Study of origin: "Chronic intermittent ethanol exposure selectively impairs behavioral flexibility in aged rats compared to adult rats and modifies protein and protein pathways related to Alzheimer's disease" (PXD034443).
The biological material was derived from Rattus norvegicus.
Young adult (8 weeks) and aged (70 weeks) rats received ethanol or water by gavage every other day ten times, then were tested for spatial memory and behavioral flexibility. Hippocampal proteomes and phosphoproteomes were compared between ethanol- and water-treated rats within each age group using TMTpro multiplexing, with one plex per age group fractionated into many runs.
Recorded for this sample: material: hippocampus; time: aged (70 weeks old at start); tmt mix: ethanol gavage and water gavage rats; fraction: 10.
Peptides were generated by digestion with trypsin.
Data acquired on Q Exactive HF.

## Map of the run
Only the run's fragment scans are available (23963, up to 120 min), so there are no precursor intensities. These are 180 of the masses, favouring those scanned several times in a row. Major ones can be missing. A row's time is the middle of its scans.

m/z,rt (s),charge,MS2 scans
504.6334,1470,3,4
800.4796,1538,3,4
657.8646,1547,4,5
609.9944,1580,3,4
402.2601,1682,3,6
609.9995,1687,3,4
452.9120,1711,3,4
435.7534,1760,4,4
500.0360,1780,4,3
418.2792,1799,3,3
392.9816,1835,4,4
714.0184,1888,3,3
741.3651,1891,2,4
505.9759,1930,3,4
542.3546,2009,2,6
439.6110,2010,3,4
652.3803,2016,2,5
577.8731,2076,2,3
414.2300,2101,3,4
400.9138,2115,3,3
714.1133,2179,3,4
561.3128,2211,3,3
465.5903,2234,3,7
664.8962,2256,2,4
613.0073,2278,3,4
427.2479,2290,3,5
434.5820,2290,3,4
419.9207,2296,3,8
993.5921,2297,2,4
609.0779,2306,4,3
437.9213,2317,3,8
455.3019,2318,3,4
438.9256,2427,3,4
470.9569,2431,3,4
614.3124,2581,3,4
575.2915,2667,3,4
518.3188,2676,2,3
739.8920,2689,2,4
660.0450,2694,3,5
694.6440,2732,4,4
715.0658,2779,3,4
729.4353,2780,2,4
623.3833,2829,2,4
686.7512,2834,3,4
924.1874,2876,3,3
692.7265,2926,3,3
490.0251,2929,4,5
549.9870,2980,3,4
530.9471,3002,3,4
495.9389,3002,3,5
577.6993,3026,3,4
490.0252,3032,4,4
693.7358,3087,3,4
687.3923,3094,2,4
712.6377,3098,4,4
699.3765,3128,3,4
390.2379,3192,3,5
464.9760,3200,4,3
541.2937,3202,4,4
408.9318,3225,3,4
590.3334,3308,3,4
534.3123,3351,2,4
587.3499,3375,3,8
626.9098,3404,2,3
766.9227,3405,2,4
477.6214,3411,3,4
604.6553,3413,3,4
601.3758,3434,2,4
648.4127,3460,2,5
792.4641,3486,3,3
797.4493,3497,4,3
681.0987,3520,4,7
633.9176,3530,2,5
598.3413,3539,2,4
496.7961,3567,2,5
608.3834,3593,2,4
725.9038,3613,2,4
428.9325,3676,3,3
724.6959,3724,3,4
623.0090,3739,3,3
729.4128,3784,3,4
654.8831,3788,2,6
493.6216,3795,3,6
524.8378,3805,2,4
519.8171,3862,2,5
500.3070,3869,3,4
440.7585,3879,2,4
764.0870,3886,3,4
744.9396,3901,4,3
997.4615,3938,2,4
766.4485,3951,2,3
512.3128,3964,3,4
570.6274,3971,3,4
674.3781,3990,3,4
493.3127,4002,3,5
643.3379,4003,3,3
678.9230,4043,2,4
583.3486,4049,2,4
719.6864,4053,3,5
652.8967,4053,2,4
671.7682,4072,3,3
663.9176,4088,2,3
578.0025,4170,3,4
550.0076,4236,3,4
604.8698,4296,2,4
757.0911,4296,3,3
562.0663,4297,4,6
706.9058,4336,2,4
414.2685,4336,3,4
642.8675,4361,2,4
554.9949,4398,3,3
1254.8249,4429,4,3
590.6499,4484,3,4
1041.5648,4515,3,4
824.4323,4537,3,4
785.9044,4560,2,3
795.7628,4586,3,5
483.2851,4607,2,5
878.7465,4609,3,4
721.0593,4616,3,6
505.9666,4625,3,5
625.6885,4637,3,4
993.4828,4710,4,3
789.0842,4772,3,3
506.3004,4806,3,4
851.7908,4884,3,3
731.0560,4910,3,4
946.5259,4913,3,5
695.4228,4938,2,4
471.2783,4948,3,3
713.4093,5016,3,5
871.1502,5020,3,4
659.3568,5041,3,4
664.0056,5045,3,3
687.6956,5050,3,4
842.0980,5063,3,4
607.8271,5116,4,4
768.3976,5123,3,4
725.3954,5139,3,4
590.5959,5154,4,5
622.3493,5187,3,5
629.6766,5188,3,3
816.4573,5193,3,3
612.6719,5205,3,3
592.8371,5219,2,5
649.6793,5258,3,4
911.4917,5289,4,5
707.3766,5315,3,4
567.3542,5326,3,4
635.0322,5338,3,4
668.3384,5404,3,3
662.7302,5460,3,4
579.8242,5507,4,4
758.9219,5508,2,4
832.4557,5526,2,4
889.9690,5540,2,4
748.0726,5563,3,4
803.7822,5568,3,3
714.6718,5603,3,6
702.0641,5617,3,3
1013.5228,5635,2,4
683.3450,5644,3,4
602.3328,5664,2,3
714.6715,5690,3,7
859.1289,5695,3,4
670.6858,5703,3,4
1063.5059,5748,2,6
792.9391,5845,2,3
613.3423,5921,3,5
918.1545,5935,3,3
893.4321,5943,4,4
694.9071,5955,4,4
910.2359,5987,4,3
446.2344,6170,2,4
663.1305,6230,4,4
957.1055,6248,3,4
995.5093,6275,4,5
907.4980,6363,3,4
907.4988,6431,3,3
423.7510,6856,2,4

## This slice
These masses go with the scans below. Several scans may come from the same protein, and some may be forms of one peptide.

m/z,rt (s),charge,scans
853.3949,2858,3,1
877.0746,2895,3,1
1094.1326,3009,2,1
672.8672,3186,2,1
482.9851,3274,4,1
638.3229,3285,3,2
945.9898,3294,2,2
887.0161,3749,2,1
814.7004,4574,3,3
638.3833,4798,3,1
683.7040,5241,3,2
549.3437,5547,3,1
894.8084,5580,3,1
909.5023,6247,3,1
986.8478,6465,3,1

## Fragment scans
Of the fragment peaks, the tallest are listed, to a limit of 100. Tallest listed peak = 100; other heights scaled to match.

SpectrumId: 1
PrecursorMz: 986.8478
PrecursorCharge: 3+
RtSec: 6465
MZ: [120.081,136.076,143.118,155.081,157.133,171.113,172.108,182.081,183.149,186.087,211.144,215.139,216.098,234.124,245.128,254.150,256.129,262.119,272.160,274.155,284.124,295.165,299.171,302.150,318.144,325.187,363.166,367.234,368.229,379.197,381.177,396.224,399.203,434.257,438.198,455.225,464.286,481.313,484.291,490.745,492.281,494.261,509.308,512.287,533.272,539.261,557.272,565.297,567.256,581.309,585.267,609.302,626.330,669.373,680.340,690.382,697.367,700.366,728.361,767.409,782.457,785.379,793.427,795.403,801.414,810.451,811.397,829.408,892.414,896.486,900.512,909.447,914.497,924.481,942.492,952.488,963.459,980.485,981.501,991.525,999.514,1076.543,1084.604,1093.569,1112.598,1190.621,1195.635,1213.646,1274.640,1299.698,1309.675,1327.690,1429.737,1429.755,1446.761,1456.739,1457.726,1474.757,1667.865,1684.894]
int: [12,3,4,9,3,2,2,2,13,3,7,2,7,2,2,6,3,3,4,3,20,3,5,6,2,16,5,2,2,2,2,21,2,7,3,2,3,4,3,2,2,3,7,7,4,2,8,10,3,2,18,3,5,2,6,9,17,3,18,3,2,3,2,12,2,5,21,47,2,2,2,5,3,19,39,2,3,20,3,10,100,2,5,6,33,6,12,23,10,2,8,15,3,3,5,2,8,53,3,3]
Explained peaks: 182.081 -> y1 +Y; 295.165 -> y2 +I; 690.382 -> y6; 991.525 -> y9 +PGF; 1274.640 -> y12 +PGE; 434.257 -> b1 +(+304.21)-E; 565.297 -> b2 +M; 728.361 -> b3 +Y; 829.408 -> b4 +T; 942.492 -> b5 +L; 999.514 -> b6 +G; 1112.598 -> b7 +I; 1213.646 -> b8 +T; 1327.690 -> b9 +N; 1474.757 -> b10 +F; 1684.894 -> b12 +PI; 811.397 -> b4-H2O; 924.481 -> b5-H2O; 981.501 -> b6-H2O; 1195.635 -> b8-H2O; 1309.675 -> b9-H2O; 1456.739 -> b10-H2O; 1457.726 -> b10-NH3; 1667.865 -> b12-NH3; 700.366 -> a3; 801.414 -> a4; 914.497 -> a5; 1084.604 -> a7; 1299.698 -> a9; 1446.761 -> a10; 143.118 -> internal LG-CO; 155.081 -> internal PG; 171.113 -> internal LG; 183.149 -> internal PI-CO; 186.087 -> internal NA; 211.144 -> internal PI; 215.139 -> internal TL; 216.098 -> internal TN; 234.124 -> internal NF-CO; 245.128 -> internal FP; 254.150 -> internal TLG-H2O; 262.119 -> internal NF; 272.160 -> internal TLG; 284.124 -> internal PGE; 299.171 -> internal LNA; 302.150 -> internal PGF; 325.187 -> internal PLN; 363.166 -> internal TNF; 381.177 -> internal PGEP; 396.224 -> internal PLNA; 399.203 -> internal PGFP; 438.198 -> internal PGEPG; 494.261 -> internal PIPGE; 509.308 -> internal PLNAI; 512.287 -> internal PGFPL; 585.267 -> internal PGEPGF; 626.330 -> internal PGFPLN; 120.081 -> F immonium; 136.076 -> Y immonium
Best hit: (+304.21)-EMYTLGITNFPIPGEPGFPLNAIY
Match probability: 0.99
Close rivals: none in contention

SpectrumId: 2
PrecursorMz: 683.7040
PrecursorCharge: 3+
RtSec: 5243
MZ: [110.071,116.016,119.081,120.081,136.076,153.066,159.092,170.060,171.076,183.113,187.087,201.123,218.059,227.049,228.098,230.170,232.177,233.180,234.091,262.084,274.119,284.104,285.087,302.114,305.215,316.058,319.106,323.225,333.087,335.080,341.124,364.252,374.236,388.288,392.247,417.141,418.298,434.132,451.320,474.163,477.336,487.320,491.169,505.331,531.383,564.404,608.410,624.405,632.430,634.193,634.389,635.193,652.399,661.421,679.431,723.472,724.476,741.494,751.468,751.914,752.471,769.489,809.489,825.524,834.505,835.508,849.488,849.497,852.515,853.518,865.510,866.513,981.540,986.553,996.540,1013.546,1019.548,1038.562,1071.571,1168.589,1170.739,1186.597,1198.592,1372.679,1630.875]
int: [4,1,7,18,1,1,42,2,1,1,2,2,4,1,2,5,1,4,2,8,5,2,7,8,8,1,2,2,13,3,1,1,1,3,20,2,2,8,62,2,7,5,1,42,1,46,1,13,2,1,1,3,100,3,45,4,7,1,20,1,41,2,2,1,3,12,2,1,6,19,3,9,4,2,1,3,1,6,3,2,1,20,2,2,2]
Explained peaks: 451.320 -> y1 +K(+304.21); 564.404 -> y2 +L; 679.431 -> y3 +D; 865.510 -> y4 +W; 392.247 -> b1 +(+304.21)-S; 505.331 -> b2 +I; 652.399 -> b3 +F; 751.468 -> b4 +V; 852.515 -> b5 +T; 661.421 -> y3-H2O; 1019.548 -> y6-H2O; 487.320 -> b2-H2O; 634.389 -> b3-H2O; 834.505 -> b5-H2O; 364.252 -> a1; 477.336 -> a2; 624.405 -> a3; 723.472 -> a4; 183.113 -> internal VT-H2O; 201.123 -> internal VT; 218.059 -> internal C(+57.02)G; 234.091 -> internal TC(+57.02)-CO; 262.084 -> internal TC(+57.02); 274.119 -> internal DW-CO; 302.114 -> internal DW; 319.106 -> internal TC(+57.02)G; 333.087 -> internal C(+57.02)GD; 417.141 -> internal DWD; 434.132 -> internal TC(+57.02)GD; 474.163 -> internal GDWD; 120.081 -> F immonium; 159.092 -> W immonium; 305.215 -> tag ion
Best hit: (+304.21)-SIFVTC(+57.02)GDWDLK(+304.21)
Match probability: 0.99
Close rivals: none in contention

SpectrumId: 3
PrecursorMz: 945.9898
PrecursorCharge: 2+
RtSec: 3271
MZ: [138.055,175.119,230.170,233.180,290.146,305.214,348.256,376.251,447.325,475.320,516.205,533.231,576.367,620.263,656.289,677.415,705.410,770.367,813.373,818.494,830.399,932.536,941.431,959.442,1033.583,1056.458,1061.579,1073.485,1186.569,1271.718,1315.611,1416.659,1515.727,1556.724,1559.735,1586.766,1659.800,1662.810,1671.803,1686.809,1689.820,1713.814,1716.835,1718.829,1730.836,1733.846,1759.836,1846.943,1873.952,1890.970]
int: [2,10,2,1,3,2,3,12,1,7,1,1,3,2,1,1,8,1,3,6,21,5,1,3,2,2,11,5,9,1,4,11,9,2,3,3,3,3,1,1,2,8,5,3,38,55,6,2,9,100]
Explained peaks: 175.119 -> y1 +R; 290.146 -> y2 +D; 533.231 -> y4 +NE; 620.263 -> y5 +S; 830.399 -> y7 +PL; 959.442 -> y8 +E; 1073.485 -> y9 +N; 1186.569 -> y10 +L; 1315.611 -> y11 +E; 1416.659 -> y12 +T; 1515.727 -> y13 +V; 376.251 -> b1 +(+304.21)-A; 475.320 -> b2 +V; 576.367 -> b3 +T; 705.410 -> b4 +E; 818.494 -> b5 +L; 932.536 -> b6 +N; 1061.579 -> b7 +E; 1271.718 -> b9 +PL; 516.205 -> y4-NH3; 813.373 -> y7-NH3; 941.431 -> y8-H2O; 1056.458 -> y9-NH3; 348.256 -> a1; 447.325 -> a2; 677.415 -> a4; 1033.583 -> a7; 1890.970 -> precursor; 656.289 -> internal PLSNED; 305.214 -> tag ion
Best hit: (+304.21)-AVTELNEPLSNEDR
Match probability: 0.99
Close rivals: none in contention

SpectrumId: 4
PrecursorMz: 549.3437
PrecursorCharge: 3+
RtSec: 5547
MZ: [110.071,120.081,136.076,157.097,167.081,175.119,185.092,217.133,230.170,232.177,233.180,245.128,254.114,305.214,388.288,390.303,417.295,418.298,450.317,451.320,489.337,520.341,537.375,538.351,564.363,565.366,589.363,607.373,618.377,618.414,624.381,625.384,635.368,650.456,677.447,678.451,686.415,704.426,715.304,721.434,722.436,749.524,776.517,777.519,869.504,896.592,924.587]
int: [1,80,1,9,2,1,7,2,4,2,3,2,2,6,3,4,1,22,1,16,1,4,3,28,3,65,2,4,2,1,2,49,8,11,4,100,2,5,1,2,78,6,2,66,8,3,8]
Explained peaks: 451.320 -> y1 +K(+304.21); 538.351 -> y2 +S; 625.384 -> y3 +S; 722.436 -> y4 +P; 869.504 -> y5 +F; 418.298 -> b1 +(+304.21)-L; 565.366 -> b2 +F; 678.451 -> b3 +I; 777.519 -> b4 +V; 924.587 -> b5 +F; 520.341 -> y2-H2O; 607.373 -> y3-H2O; 704.426 -> y4-H2O; 390.303 -> a1; 537.375 -> a2; 650.456 -> a3; 749.524 -> a4; 896.592 -> a5; 157.097 -> internal PS-CO; 167.081 -> internal PS-H2O; 185.092 -> internal PS; 217.133 -> internal FP-CO; 245.128 -> internal FP; 120.081 -> F immonium; 305.214 -> tag ion
Best hit: (+304.21)-LFIVFPSSK(+304.21)
Match probability: 0.99
Close rivals: none in contention

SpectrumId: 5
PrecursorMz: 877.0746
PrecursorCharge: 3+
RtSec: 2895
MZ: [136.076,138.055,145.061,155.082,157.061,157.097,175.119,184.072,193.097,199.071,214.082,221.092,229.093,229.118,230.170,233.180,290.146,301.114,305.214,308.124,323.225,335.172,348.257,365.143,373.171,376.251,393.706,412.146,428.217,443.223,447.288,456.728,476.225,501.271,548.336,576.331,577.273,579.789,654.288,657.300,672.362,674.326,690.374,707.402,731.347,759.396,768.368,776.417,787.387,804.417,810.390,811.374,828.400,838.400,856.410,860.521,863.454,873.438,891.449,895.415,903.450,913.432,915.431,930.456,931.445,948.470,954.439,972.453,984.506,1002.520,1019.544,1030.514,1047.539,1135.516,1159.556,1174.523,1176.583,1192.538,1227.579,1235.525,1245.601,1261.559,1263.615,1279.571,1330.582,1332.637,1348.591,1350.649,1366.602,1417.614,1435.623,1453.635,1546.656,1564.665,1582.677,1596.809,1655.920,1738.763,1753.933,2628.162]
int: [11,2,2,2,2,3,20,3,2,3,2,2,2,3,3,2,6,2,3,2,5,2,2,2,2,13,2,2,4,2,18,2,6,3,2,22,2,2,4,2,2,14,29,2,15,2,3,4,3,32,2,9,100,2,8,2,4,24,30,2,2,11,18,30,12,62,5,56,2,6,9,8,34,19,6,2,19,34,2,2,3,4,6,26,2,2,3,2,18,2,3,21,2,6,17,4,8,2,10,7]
Explained peaks: 175.119 -> y1 +R; 290.146 -> y2 +D; 476.225 -> y3 +W; 577.273 -> y4 +T; 674.326 -> y5 +P; 731.347 -> y6 +G; 828.400 -> y7 +P; 915.431 -> y8 +S; 972.453 -> y9 +G; 1135.516 -> y10 +Y; 1192.538 -> y11 +G; 1279.571 -> y12 +S; 1366.602 -> y13 +S; 1453.635 -> y14 +S; 1582.677 -> y15 +E; 1738.763 -> y17 +GV; 376.251 -> b1 +(+304.21)-A; 447.288 -> b2 +A; 576.331 -> b3 +E; 690.374 -> b4 +N; 804.417 -> b5 +N; 891.449 -> b6 +S; 948.470 -> b7 +G; 1047.539 -> b8 +V; 1176.583 -> b9 +E; 1263.615 -> b10 +S; 1350.649 -> b11 +S; 657.300 -> y5-NH3; 810.390 -> y7-H2O; 811.374 -> y7-NH3; 954.439 -> y9-H2O; 1174.523 -> y11-H2O; 1261.559 -> y12-H2O; 1348.591 -> y13-H2O; 1435.623 -> y14-H2O; 1564.665 -> y15-H2O; 672.362 -> b4-H2O; 787.387 -> b5-NH3; 873.438 -> b6-H2O; 930.456 -> b7-H2O; 931.445 -> b7-NH3; 1030.514 -> b8-NH3; 1159.556 -> b9-NH3; 1245.601 -> b10-H2O; 1332.637 -> b11-H2O; 348.257 -> a1; 548.336 -> a3; 776.417 -> a5; 863.454 -> a6; 1019.544 -> a8; 145.061 -> internal SG; 155.082 -> internal PG; 157.097 -> internal GV; 193.097 -> internal GY-CO; 221.092 -> internal GY; 229.093 -> internal NN; 229.118 -> internal VE; 308.124 -> internal SGY; 365.143 -> internal SGYG; 373.171 -> internal SGVE; 654.288 -> internal PGPTWD; 136.076 -> Y immonium; 305.214 -> tag ion
Best hit: (+304.21)-AAENNSGVESSSGYGSPGPTWDR
Match probability: 0.99
Close rivals: none in contention

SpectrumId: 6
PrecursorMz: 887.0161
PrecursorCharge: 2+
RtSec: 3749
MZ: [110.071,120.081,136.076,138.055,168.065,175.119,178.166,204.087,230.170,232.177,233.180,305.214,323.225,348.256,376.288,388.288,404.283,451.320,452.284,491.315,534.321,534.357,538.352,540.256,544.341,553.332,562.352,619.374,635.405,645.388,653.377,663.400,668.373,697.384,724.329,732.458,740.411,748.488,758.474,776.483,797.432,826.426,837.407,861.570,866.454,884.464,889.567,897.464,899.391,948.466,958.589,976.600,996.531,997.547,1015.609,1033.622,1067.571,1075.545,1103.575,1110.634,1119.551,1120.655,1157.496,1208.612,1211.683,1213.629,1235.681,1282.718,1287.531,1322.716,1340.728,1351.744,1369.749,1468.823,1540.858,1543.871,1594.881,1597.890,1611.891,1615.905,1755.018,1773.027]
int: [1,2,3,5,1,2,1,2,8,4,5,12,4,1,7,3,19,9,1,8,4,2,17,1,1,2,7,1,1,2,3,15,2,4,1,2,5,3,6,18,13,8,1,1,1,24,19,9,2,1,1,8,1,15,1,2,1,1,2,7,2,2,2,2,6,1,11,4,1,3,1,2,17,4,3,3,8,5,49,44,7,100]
Explained peaks: 451.320 -> y1 +K(+304.21); 538.352 -> y2 +S; 653.377 -> y3 +D; 740.411 -> y4 +S; 797.432 -> y5 +G; 884.464 -> y6 +S; 997.547 -> y7 +L; 1110.634 -> y8 +L; 1211.683 -> y9 +T; 1282.718 -> y10 +A; 1369.749 -> y11 +S; 404.283 -> b1 +(+304.21)-V; 491.315 -> b2 +S; 562.352 -> b3 +A; 663.400 -> b4 +T; 776.483 -> b5 +L; 889.567 -> b6 +L; 976.600 -> b7 +S; 1033.622 -> b8 +G; 1120.655 -> b9 +S; 1235.681 -> b10 +D; 1322.716 -> b11 +S; 866.454 -> y6-H2O; 1351.744 -> y11-H2O; 544.341 -> b3-H2O; 645.388 -> b4-H2O; 758.474 -> b5-H2O; 958.589 -> b7-H2O; 1015.609 -> b8-H2O; 376.288 -> a1; 534.357 -> a3; 635.405 -> a4; 748.488 -> a5; 861.570 -> a6; 1773.027 -> precursor; 305.214 -> tag ion
Best hit: (+304.21)-VSATLLSGSDSK(+304.21)
Match probability: 0.99
Close rivals: none in contention
Another precursor seems to contribute: (+304.21)-TQYEAVATSNM(+15.99)QETEEWYR/3 at m/z 886.08, with 175.119 -> y1; 534.321 -> b2; 697.384 -> b3; 826.426 -> b4; 897.464 -> b5; 996.531 -> b6; 1067.571 -> b7; 1287.531 -> y9

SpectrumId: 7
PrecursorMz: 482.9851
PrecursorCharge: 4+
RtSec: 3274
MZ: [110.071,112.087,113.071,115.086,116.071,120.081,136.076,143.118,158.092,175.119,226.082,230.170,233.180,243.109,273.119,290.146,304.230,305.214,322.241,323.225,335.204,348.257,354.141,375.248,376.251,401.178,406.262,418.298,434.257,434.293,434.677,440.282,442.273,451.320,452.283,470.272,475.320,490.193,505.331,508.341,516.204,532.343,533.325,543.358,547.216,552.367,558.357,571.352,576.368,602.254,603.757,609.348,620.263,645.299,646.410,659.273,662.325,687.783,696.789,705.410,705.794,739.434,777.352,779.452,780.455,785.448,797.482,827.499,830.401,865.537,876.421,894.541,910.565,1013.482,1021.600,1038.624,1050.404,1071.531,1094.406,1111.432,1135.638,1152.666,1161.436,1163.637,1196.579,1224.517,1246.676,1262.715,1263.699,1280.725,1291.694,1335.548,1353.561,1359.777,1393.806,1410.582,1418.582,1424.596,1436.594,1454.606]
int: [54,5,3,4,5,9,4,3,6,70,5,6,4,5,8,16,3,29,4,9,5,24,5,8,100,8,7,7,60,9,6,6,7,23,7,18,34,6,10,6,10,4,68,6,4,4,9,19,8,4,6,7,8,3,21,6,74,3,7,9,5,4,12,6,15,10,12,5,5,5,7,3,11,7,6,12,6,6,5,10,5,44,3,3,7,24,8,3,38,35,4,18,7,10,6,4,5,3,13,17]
Compared with scan 3, the neutral mass is about 37.95 Da heavier. The peaks in common include scan 3's b1, b2, b3, b4, y1, y2, y5 and y7. Moved by the same mass: scan 3's y9 to 1111.432, y10 to 1224.517, y11 to 1353.561, y12 to 1454.606.
Explained peaks: 175.119 -> y1 +R; 290.146 -> y2 +D; 620.263 -> y5 +SNE; 830.401 -> y7 +PL; 1111.432 -> y9 +NE(+37.95); 1224.517 -> y10 +L; 1353.561 -> y11 +E; 1454.606 -> y12 +T; 376.251 -> b1 +(+304.21)-A; 475.320 -> b2 +V; 576.368 -> b3 +T; 705.410 -> b4 +E; 1196.579 -> b8; 158.092 -> y1-NH3; 273.119 -> y2-NH3; 401.178 -> y3-H2O; 516.204 -> y4-NH3; 602.254 -> y5-H2O; 490.193 -> y8-H2O++; 1094.406 -> y9-NH3; 547.216 -> y9-H2O++; 603.757 -> y10-H2O++; 1335.548 -> y11-H2O; 1436.594 -> y12-H2O; 558.357 -> b3-H2O; 348.257 -> a1; 112.087 -> R-NH3 immonium; 305.214 -> tag ion
Best hit: (+304.21)-AVTELNEPLSNEDR and a calcium ion in place of two protons (+37.947 Da), position not fixed by the fragments
Match probability: 0.90
Close rivals: none in contention

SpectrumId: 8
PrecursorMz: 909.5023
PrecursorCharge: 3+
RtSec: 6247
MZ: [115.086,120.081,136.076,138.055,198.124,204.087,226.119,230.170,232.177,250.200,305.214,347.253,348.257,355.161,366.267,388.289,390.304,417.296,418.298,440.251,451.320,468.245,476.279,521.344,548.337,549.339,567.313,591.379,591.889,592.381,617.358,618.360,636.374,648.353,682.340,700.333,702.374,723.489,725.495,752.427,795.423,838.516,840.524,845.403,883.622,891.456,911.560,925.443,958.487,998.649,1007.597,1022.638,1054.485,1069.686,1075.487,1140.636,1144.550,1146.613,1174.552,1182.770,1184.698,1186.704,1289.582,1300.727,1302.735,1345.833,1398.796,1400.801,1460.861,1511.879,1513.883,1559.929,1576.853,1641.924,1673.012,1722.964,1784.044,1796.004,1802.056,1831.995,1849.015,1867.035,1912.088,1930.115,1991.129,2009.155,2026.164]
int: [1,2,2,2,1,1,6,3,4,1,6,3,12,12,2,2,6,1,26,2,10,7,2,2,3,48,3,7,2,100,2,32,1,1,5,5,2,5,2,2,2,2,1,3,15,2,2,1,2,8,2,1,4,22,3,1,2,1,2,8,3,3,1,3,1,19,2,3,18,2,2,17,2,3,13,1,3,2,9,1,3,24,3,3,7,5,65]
Explained peaks: 451.320 -> y1 +K(+304.21); 883.622 -> y2 +K(+304.21); 998.649 -> y3 +D; 1069.686 -> y4 +A; 1182.770 -> y5 +I; 591.889 -> y5++; 1345.833 -> y6 +Y; 1460.861 -> y7 +D; 1559.929 -> y8 +V; 1673.012 -> y9 +I; 1802.056 -> y10 +E; 1930.115 -> y11 +Q; 418.298 -> b1 +(+304.21)-L; 549.339 -> b2 +M; 700.333 -> b3 +C(+47.98); 925.443 -> b5 +PQ; 1054.485 -> b6 +E; 1784.044 -> y10-H2O; 1912.088 -> y11-H2O; 2009.155 -> y12-H2O; 390.304 -> a1; 521.344 -> a2; 355.161 -> internal PQE; 468.245 -> internal PQEI; 567.313 -> internal PQEIV; 682.340 -> internal PQEIVD; 136.076 -> Y immonium; 305.214 -> tag ion
Best hit: (+304.21)-LMC(+47.98)PQEIVDYIADK(+304.21)K(+304.21)
Match probability: 0.90
Close rivals: none in contention

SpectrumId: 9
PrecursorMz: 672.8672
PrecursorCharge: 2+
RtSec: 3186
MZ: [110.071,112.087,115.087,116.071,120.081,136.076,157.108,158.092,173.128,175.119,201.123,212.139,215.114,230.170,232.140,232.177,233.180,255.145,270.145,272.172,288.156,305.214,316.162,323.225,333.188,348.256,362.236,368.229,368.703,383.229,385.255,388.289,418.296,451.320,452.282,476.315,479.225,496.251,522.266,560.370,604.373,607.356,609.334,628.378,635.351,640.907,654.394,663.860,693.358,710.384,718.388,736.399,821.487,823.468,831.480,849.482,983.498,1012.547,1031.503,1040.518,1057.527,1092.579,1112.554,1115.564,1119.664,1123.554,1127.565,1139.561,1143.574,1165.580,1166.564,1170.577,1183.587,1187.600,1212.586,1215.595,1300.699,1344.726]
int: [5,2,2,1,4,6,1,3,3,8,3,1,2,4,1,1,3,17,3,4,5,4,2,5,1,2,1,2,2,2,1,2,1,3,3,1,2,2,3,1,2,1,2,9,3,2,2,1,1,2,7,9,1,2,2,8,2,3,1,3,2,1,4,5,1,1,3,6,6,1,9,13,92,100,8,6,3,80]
Explained peaks: 175.119 -> y1 +R; 232.140 -> y2 +G; 333.188 -> y3 +T; 496.251 -> y4 +Y; 609.334 -> y5 +L; 710.384 -> y6 +T; 823.468 -> y7 +L; 983.498 -> y8 +C(+57.02); 362.236 -> b1 +(+304.21)-G; 522.266 -> b2 +C(+57.02); 635.351 -> b3 +L; 736.399 -> b4 +T; 849.482 -> b5 +L; 1012.547 -> b6 +Y; 157.108 -> y1-H2O; 158.092 -> y1-NH3; 215.114 -> y2-NH3; 316.162 -> y3-NH3; 479.225 -> y4-NH3; 693.358 -> y6-NH3; 718.388 -> b4-H2O; 831.480 -> b5-H2O; 607.356 -> a3; 821.487 -> a5; 663.860 -> precursor-H2O++; 1344.726 -> precursor; 112.087 -> R-NH3 immonium; 136.076 -> Y immonium; 305.214 -> tag ion
Best hit: (+304.21)-GC(+57.02)LTLYTGR
Match probability: 0.90
Close rivals: none in contention

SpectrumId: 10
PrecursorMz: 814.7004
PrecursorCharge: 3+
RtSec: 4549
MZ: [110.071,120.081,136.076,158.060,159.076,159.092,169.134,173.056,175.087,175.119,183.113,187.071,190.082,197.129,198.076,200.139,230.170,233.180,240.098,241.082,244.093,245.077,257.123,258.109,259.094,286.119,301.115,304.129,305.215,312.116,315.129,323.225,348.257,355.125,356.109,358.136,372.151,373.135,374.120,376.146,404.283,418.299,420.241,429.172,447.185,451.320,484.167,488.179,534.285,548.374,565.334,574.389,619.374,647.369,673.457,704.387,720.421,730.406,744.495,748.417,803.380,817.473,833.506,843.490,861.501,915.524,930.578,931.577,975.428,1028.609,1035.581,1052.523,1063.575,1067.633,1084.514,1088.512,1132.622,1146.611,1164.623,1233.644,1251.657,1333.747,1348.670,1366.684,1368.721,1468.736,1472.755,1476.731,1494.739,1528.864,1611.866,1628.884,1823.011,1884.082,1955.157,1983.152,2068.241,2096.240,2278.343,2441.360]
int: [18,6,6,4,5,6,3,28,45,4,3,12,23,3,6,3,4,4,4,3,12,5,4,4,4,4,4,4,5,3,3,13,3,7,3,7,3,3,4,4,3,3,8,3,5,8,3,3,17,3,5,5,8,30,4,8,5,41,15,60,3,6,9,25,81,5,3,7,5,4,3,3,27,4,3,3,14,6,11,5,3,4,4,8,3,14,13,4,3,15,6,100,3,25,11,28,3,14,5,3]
Explained peaks: 190.082 -> y2 +GN; 376.146 -> y4 +GE; 447.185 -> y5 +A; 420.241 -> b1 +(+304.21)-D; 534.285 -> b2 +N; 647.369 -> b3 +L; 748.417 -> b4 +T; 861.501 -> b5 +L; 1063.575 -> b6 +W(+15.99); 1164.623 -> b7 +T; 1251.657 -> b8 +S; 1366.684 -> b9 +D; 1494.739 -> b10 +Q; 173.056 -> y2-NH3; 301.115 -> y3-H2O; 358.136 -> y4-H2O; 429.172 -> y5-H2O; 730.406 -> b4-H2O; 843.490 -> b5-H2O; 1146.611 -> b7-H2O; 1233.644 -> b8-H2O; 1348.670 -> b9-H2O; 1476.731 -> b10-H2O; 619.374 -> a3; 720.421 -> a4; 833.506 -> a5; 1035.581 -> a6; 159.076 -> internal GE-CO; 187.071 -> internal GE; 240.098 -> internal EAG-H2O; 241.082 -> internal EE-H2O; 244.093 -> internal DQ; 245.077 -> internal DE; 257.123 -> internal QQ; 258.109 -> internal EAG; 259.094 -> internal EE; 286.119 -> internal W(+15.99)T-H2O; 304.129 -> internal W(+15.99)T; 315.129 -> internal AGEG; 355.125 -> internal QDE-H2O; 356.109 -> internal DEE-H2O; 372.151 -> internal DQQ; 373.135 -> internal QDE; 374.120 -> internal DEE; 159.092 -> W immonium; 305.215 -> tag ion
Best hit: (+304.21)-DNLTLW(+15.99)TSDQQDEEAGEGN
Match probability: 0.90
Close rivals: none in contention

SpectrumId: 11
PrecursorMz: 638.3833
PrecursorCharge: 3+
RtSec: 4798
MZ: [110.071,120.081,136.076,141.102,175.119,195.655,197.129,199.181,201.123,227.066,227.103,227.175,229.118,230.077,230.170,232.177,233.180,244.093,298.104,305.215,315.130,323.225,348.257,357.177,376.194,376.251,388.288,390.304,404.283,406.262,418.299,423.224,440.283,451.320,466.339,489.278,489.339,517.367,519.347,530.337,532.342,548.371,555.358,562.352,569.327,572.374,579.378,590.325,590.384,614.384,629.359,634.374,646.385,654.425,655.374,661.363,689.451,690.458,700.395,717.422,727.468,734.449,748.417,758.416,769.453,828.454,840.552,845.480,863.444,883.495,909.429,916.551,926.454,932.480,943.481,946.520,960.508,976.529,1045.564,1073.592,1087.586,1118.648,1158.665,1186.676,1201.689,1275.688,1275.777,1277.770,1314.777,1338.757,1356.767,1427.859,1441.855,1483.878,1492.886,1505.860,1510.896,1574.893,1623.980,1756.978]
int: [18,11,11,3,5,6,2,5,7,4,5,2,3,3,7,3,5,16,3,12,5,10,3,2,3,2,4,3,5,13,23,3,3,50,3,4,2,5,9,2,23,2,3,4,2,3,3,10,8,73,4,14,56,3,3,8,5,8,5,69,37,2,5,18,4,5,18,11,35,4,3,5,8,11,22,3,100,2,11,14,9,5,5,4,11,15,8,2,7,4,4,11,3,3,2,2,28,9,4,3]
Explained peaks: 451.320 -> y1 +K(+304.21); 614.384 -> y2 +Y; 727.468 -> y3 +L; 840.552 -> y4 +L; 418.299 -> b1 +(+304.21)-I; 532.342 -> b2 +N; 646.385 -> b3 +N; 717.422 -> b4 +A; 845.480 -> b5 +Q; 960.508 -> b6 +D; 1073.592 -> b7 +I; 1186.676 -> b8 +L; 629.359 -> b3-NH3; 700.395 -> b4-NH3; 828.454 -> b5-NH3; 943.481 -> b6-NH3; 390.304 -> a1; 199.181 -> internal IL-CO; 201.123 -> internal DI-CO; 227.175 -> internal IL; 229.118 -> internal DI; 244.093 -> internal QD; 315.130 -> internal AQD; 357.177 -> internal QDI; 136.076 -> Y immonium; 305.215 -> tag ion
Best hit: (+304.21)-INNAQDILLYK(+304.21)
Match probability: 0.99
Close rivals: none in contention

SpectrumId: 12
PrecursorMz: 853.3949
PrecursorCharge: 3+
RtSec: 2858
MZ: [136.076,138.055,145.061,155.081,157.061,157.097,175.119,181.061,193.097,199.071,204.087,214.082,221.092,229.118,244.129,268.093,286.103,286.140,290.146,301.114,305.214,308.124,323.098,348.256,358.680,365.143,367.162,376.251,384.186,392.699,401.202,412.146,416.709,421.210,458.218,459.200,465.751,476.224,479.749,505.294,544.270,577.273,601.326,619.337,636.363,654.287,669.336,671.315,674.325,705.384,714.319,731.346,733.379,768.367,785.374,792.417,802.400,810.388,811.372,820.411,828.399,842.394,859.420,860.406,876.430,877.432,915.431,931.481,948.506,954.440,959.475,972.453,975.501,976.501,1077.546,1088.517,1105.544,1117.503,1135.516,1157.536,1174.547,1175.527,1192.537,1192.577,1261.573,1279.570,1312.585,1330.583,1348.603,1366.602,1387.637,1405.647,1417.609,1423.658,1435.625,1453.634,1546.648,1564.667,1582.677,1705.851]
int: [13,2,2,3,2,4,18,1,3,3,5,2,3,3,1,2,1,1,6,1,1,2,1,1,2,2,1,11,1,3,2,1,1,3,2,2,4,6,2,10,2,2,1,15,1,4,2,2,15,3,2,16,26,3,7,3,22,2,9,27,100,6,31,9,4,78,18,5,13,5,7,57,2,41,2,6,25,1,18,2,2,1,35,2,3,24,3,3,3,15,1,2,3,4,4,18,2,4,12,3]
Compared with scan 5, the neutral mass is about 71.04 Da lighter. The peaks in common include scan 5's y8, y9, y10, y11, y12, y13, y14 and y15. Moved by the same mass: scan 5's b3 to 505.294 (b2 here), b4 to 619.337 (b3 here), b5 to 733.379 (b4 here), b6 to 820.411 (b5 here), b7 to 877.432 (b6 here).
Explained peaks: 175.119 -> y1 +R; 290.146 -> y2 +D; 476.224 -> y3 +W; 577.273 -> y4 +T; 674.325 -> y5 +P; 731.346 -> y6 +G; 828.399 -> y7 +P; 915.431 -> y8 +S; 458.218 -> y8++; 972.453 -> y9 +G; 1135.516 -> y10 +Y; 1192.537 -> y11 +G; 1279.570 -> y12 +S; 1366.602 -> y13 +S; 1453.634 -> y14 +S; 1582.677 -> y15 +E; 376.251 -> b1 +(+304.21)-A; 505.294 -> b2 +E; 619.337 -> b3 +N; 733.379 -> b4 +N; 820.411 -> b5 +S; 877.432 -> b6 +G; 976.501 -> b7 +V; 1105.544 -> b8 +E; 1192.577 -> b9 +S; 1423.658 -> b12 +SSG; 459.200 -> y3-NH3; 714.319 -> y6-NH3; 810.388 -> y7-H2O; 811.372 -> y7-NH3; 954.440 -> y9-H2O; 1117.503 -> y10-H2O; 1348.603 -> y13-H2O; 1435.625 -> y14-H2O; 1564.667 -> y15-H2O; 601.326 -> b3-H2O; 802.400 -> b5-H2O; 859.420 -> b6-H2O; 860.406 -> b6-NH3; 959.475 -> b7-NH3; 1088.517 -> b8-NH3; 1405.647 -> b12-H2O; 348.256 -> a1; 705.384 -> a4; 792.417 -> a5; 948.506 -> a7; 1077.546 -> a8; 145.061 -> internal SG; 155.081 -> internal PG; 157.097 -> internal GV; 193.097 -> internal GY-CO; 221.092 -> internal GY; 229.118 -> internal VE; 244.129 -> internal SGV; 286.140 -> internal GVE; 308.124 -> internal SGY; 365.143 -> internal SGYG; 654.287 -> internal PGPTWD; 136.076 -> Y immonium; 305.214 -> tag ion
Best hit: (+304.21)-AENNSGVESSSGYGSPGPTWDR
Match probability: 0.99
Close rivals: none in contention

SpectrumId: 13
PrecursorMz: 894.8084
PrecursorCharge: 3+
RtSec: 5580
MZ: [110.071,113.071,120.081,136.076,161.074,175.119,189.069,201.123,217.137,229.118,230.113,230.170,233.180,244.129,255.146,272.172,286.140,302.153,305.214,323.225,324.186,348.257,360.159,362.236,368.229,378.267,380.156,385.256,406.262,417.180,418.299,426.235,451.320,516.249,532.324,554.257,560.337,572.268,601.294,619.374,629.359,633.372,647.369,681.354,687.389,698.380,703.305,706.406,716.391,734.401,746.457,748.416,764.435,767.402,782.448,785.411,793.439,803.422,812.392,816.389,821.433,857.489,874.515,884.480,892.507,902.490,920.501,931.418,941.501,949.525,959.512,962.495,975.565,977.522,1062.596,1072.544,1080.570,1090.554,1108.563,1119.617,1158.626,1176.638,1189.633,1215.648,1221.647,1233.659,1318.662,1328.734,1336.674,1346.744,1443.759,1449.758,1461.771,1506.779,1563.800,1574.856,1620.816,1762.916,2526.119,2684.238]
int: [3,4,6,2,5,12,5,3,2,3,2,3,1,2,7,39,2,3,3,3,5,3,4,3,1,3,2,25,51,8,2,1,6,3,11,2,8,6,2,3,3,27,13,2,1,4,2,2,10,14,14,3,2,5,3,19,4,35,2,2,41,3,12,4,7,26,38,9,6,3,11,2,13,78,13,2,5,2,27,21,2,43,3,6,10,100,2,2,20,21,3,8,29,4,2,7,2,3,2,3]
Explained peaks: 175.119 -> y1 +R; 272.172 -> y2 +P; 385.256 -> y3 +L; 532.324 -> y4 +F; 633.372 -> y5 +T; 746.457 -> y6 +I; 874.515 -> y7 +Q; 975.565 -> y8 +T; 1062.596 -> y9 +S; 1119.617 -> y10 +G; 1176.638 -> y11 +G; 1233.659 -> y12 +G; 1346.744 -> y13 +L; 1461.771 -> y14 +D; 1574.856 -> y15 +L; 1762.916 -> y17 +GM; 1090.554 -> y22++; 406.262 -> b1 +(+304.21)-T; 560.337 -> b3 +PG; 647.369 -> b4 +S; 734.401 -> b5 +S; 821.433 -> b6 +S; 920.501 -> b7 +V; 977.522 -> b8 +G; 1108.563 -> b9 +M; 1221.647 -> b10 +L; 1336.674 -> b11 +D; 1449.758 -> b12 +L; 1506.779 -> b13 +G; 1563.800 -> b14 +G; 1620.816 -> b15 +G; 255.146 -> y2-NH3; 368.229 -> y3-NH3; 857.489 -> y7-NH3; 1158.626 -> y11-H2O; 1215.648 -> y12-H2O; 1328.734 -> y13-H2O; 1443.759 -> y14-H2O; 629.359 -> b4-H2O; 716.391 -> b5-H2O; 803.422 -> b6-H2O; 902.490 -> b7-H2O; 959.512 -> b8-H2O; 1318.662 -> b11-H2O; 378.267 -> a1; 619.374 -> a4; 706.406 -> a5; 793.439 -> a6; 892.507 -> a7; 949.525 -> a8; 1080.570 -> a9; 161.074 -> internal GM-CO; 189.069 -> internal GM; 201.123 -> internal LD-CO; 229.118 -> internal LD; 230.113 -> internal TQ; 244.129 -> internal SVG; 286.140 -> internal DLG; 302.153 -> internal GML; 360.159 -> internal MLD; 417.180 -> internal GMLD; 120.081 -> F immonium; 305.214 -> tag ion
Best hit: (+304.21)-TPGSSSVGMLDLGGGSTQITFLPR
Match probability: 0.99
Close rivals: none in contention

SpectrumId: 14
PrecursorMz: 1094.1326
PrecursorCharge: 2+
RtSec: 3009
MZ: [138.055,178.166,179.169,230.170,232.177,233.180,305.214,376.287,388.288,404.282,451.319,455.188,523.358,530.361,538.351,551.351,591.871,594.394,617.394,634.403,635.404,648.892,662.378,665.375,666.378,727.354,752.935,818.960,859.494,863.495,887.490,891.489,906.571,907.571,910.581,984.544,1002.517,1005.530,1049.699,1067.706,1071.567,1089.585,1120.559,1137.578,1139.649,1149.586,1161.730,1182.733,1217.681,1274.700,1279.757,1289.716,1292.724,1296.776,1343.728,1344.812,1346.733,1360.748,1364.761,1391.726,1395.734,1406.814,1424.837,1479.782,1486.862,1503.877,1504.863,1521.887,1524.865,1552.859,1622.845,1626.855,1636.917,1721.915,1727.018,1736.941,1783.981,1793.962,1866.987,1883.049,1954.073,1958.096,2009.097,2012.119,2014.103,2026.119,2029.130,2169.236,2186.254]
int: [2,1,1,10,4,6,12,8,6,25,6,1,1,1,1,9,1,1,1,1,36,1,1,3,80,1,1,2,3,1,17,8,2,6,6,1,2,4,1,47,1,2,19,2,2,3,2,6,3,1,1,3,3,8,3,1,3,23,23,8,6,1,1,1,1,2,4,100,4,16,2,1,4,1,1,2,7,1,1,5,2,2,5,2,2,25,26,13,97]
Explained peaks: 451.319 -> y1 +K(+304.21); 538.351 -> y2 +S; 635.404 -> y3 +P; 1067.706 -> y4 +K(+304.21); 1182.733 -> y5 +D; 591.871 -> y5++; 1296.776 -> y6 +N; 648.892 -> y6++; 1424.837 -> y7 +Q; 1521.887 -> y8 +P; 1636.917 -> y9 +D; 818.960 -> y9++; 1783.981 -> y10 +F; 404.282 -> b1 +(+304.21)-V; 551.351 -> b2 +F; 666.378 -> b3 +D; 891.489 -> b5 +PQ; 1005.530 -> b6 +N; 1120.559 -> b7 +D; 1552.859 -> b8 +K(+304.21); 1736.941 -> b10 +PS; 617.394 -> y3-H2O; 1049.699 -> y4-H2O; 1279.757 -> y6-NH3; 1406.814 -> y7-H2O; 1503.877 -> y8-H2O; 1504.863 -> y8-NH3; 752.935 -> y8-NH3++; 376.287 -> a1; 523.358 -> a2; 863.495 -> a5; 1524.865 -> a8; 455.188 -> internal DPQN; 530.361 -> internal K(+304.21)P; 662.378 -> internal NDK(+304.21); 887.490 -> internal PQNDK(+304.21); 984.544 -> internal PQNDK(+304.21)P; 305.214 -> tag ion
Best hit: (+304.21)-VFDPQNDK(+304.21)PSK(+304.21)
Match probability: 0.99
Close rivals: none in contention

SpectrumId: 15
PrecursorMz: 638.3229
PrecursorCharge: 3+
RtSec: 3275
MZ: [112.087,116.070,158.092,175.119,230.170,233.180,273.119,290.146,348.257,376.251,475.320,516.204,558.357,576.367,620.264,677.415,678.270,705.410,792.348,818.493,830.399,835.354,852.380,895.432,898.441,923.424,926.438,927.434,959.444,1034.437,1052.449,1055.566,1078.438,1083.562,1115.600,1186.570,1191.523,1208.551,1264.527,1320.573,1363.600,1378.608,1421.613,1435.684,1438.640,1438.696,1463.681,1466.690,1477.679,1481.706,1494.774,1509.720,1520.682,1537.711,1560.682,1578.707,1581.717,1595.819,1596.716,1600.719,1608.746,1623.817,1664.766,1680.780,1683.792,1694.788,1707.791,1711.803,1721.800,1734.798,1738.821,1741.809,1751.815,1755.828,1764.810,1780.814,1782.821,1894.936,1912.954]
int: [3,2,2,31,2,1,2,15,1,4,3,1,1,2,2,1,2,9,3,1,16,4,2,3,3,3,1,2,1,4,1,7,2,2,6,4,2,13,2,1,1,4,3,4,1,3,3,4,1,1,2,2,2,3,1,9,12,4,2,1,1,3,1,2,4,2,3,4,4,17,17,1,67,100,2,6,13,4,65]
Compared with scan 3, this peptide measures about 21.98 Da heavier. Recurring here: scan 3's b2, b3, b4, b5, y1, y2, y5 and y7. Moved by the same mass: that scan's b7 to 1083.562, y10 to 1208.551, y12 to 1438.640, y13 to 1537.711.
Explained peaks: 175.119 -> y1 +R; 290.146 -> y2 +D; 620.264 -> y5 +SNE; 830.399 -> y7 +PL; 1208.551 -> y10 +LNE(+21.98); 1438.640 -> y12 +TE; 1537.711 -> y13 +V; 376.251 -> b1 +(+304.21)-A; 475.320 -> b2 +V; 576.367 -> b3 +T; 705.410 -> b4 +E; 818.493 -> b5 +L; 1083.562 -> b7 +NE(+21.98); 1494.774 -> b11; 1623.817 -> b12 +E; 158.092 -> y1-NH3; 273.119 -> y2-NH3; 516.204 -> y4-NH3; 1078.438 -> y9-NH3; 1191.523 -> y10-NH3; 1320.573 -> y11-NH3; 1421.613 -> y12-NH3; 1520.682 -> y13-NH3; 558.357 -> b3-H2O; 1721.800 -> b13-NH3; 348.257 -> a1; 677.415 -> a4; 1055.566 -> a7; 1595.819 -> a12; 1912.954 -> precursor; 112.087 -> R-NH3 immonium
Best hit: (+304.21)-AVTELNEPLSNEDR and a sodium ion in place of a proton (+21.982 Da), position not fixed by the fragments
Match probability: 0.90
Close rivals: none in contention

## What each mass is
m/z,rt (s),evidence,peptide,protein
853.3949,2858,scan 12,(+304.21)-AENNSGVESSSGYGSPGPTWDR,Dhx9
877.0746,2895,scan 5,(+304.21)-AAENNSGVESSSGYGSPGPTWDR,Dhx9
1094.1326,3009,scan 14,(+304.21)-VFDPQNDK(+304.21)PSK(+304.21),Actin-related protein 2/3 complex subunit 3 (A6J198)
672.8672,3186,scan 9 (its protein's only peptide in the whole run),(+304.21)-GC(+57.02)LTLYTGR,Nabp2 (or a close relative) (rests on one peptide)
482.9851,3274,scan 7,"(+304.21)-AVTELNEPLSNEDR, carrying a calcium ion in place of two protons (+37.947 Da) at an undetermined site",Ywhah
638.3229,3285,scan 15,"(+304.21)-AVTELNEPLSNEDR plus a sodium ion in place of a proton (+21.982 Da), site not determined",Ywhah
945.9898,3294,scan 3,(+304.21)-AVTELNEPLSNEDR,Ywhah
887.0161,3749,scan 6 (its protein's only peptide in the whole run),(+304.21)-VSATLLSGSDSK(+304.21),C4 (rests on one peptide)
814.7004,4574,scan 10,(+304.21)-DNLTLW(+15.99)TSDQQDEEAGEGN,Ywhah
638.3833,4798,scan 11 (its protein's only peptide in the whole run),(+304.21)-INNAQDILLYK(+304.21),Tlcd1 (rests on one peptide)
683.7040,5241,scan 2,(+304.21)-SIFVTC(+57.02)GDWDLK(+304.21),"Similar to prion protein interacting protein 1, isoform CRA_b (A6JZE0)"
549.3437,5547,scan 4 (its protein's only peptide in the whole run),(+304.21)-LFIVFPSSK(+304.21),Hba-a3 (rests on one peptide)
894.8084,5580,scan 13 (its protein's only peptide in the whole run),(+304.21)-TPGSSSVGMLDLGGGSTQITFLPR,Entpd6 (rests on one peptide)
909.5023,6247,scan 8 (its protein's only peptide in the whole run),(+304.21)-LMC(+47.98)PQEIVDYIADK(+304.21)K(+304.21),Ndufab1 (rests on one peptide)
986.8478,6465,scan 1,(+304.21)-EMYTLGITNFPIPGEPGFPLNAIY,Actin-related protein 2/3 complex subunit 3 (A6J198)

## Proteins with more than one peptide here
- Scans 1 and 14: 2 peptides of Actin-related protein 2/3 complex subunit 3 (Arpc3_predicted, A6J198). These scans cover residues 86-109 and 140-150 of its 170 residues.
- Scans 3, 7, 10 and 15: 2 peptides of 14-3-3 protein eta (Ywhah, P68511). These scans cover residues 29-42 and 228-246 of its 246 residues.
- Scans 5 and 12: 2 peptides of ATP-dependent RNA helicase A (Dhx9, A0A8I6ABZ7). These scans cover residues 122-144 of its 1392 residues.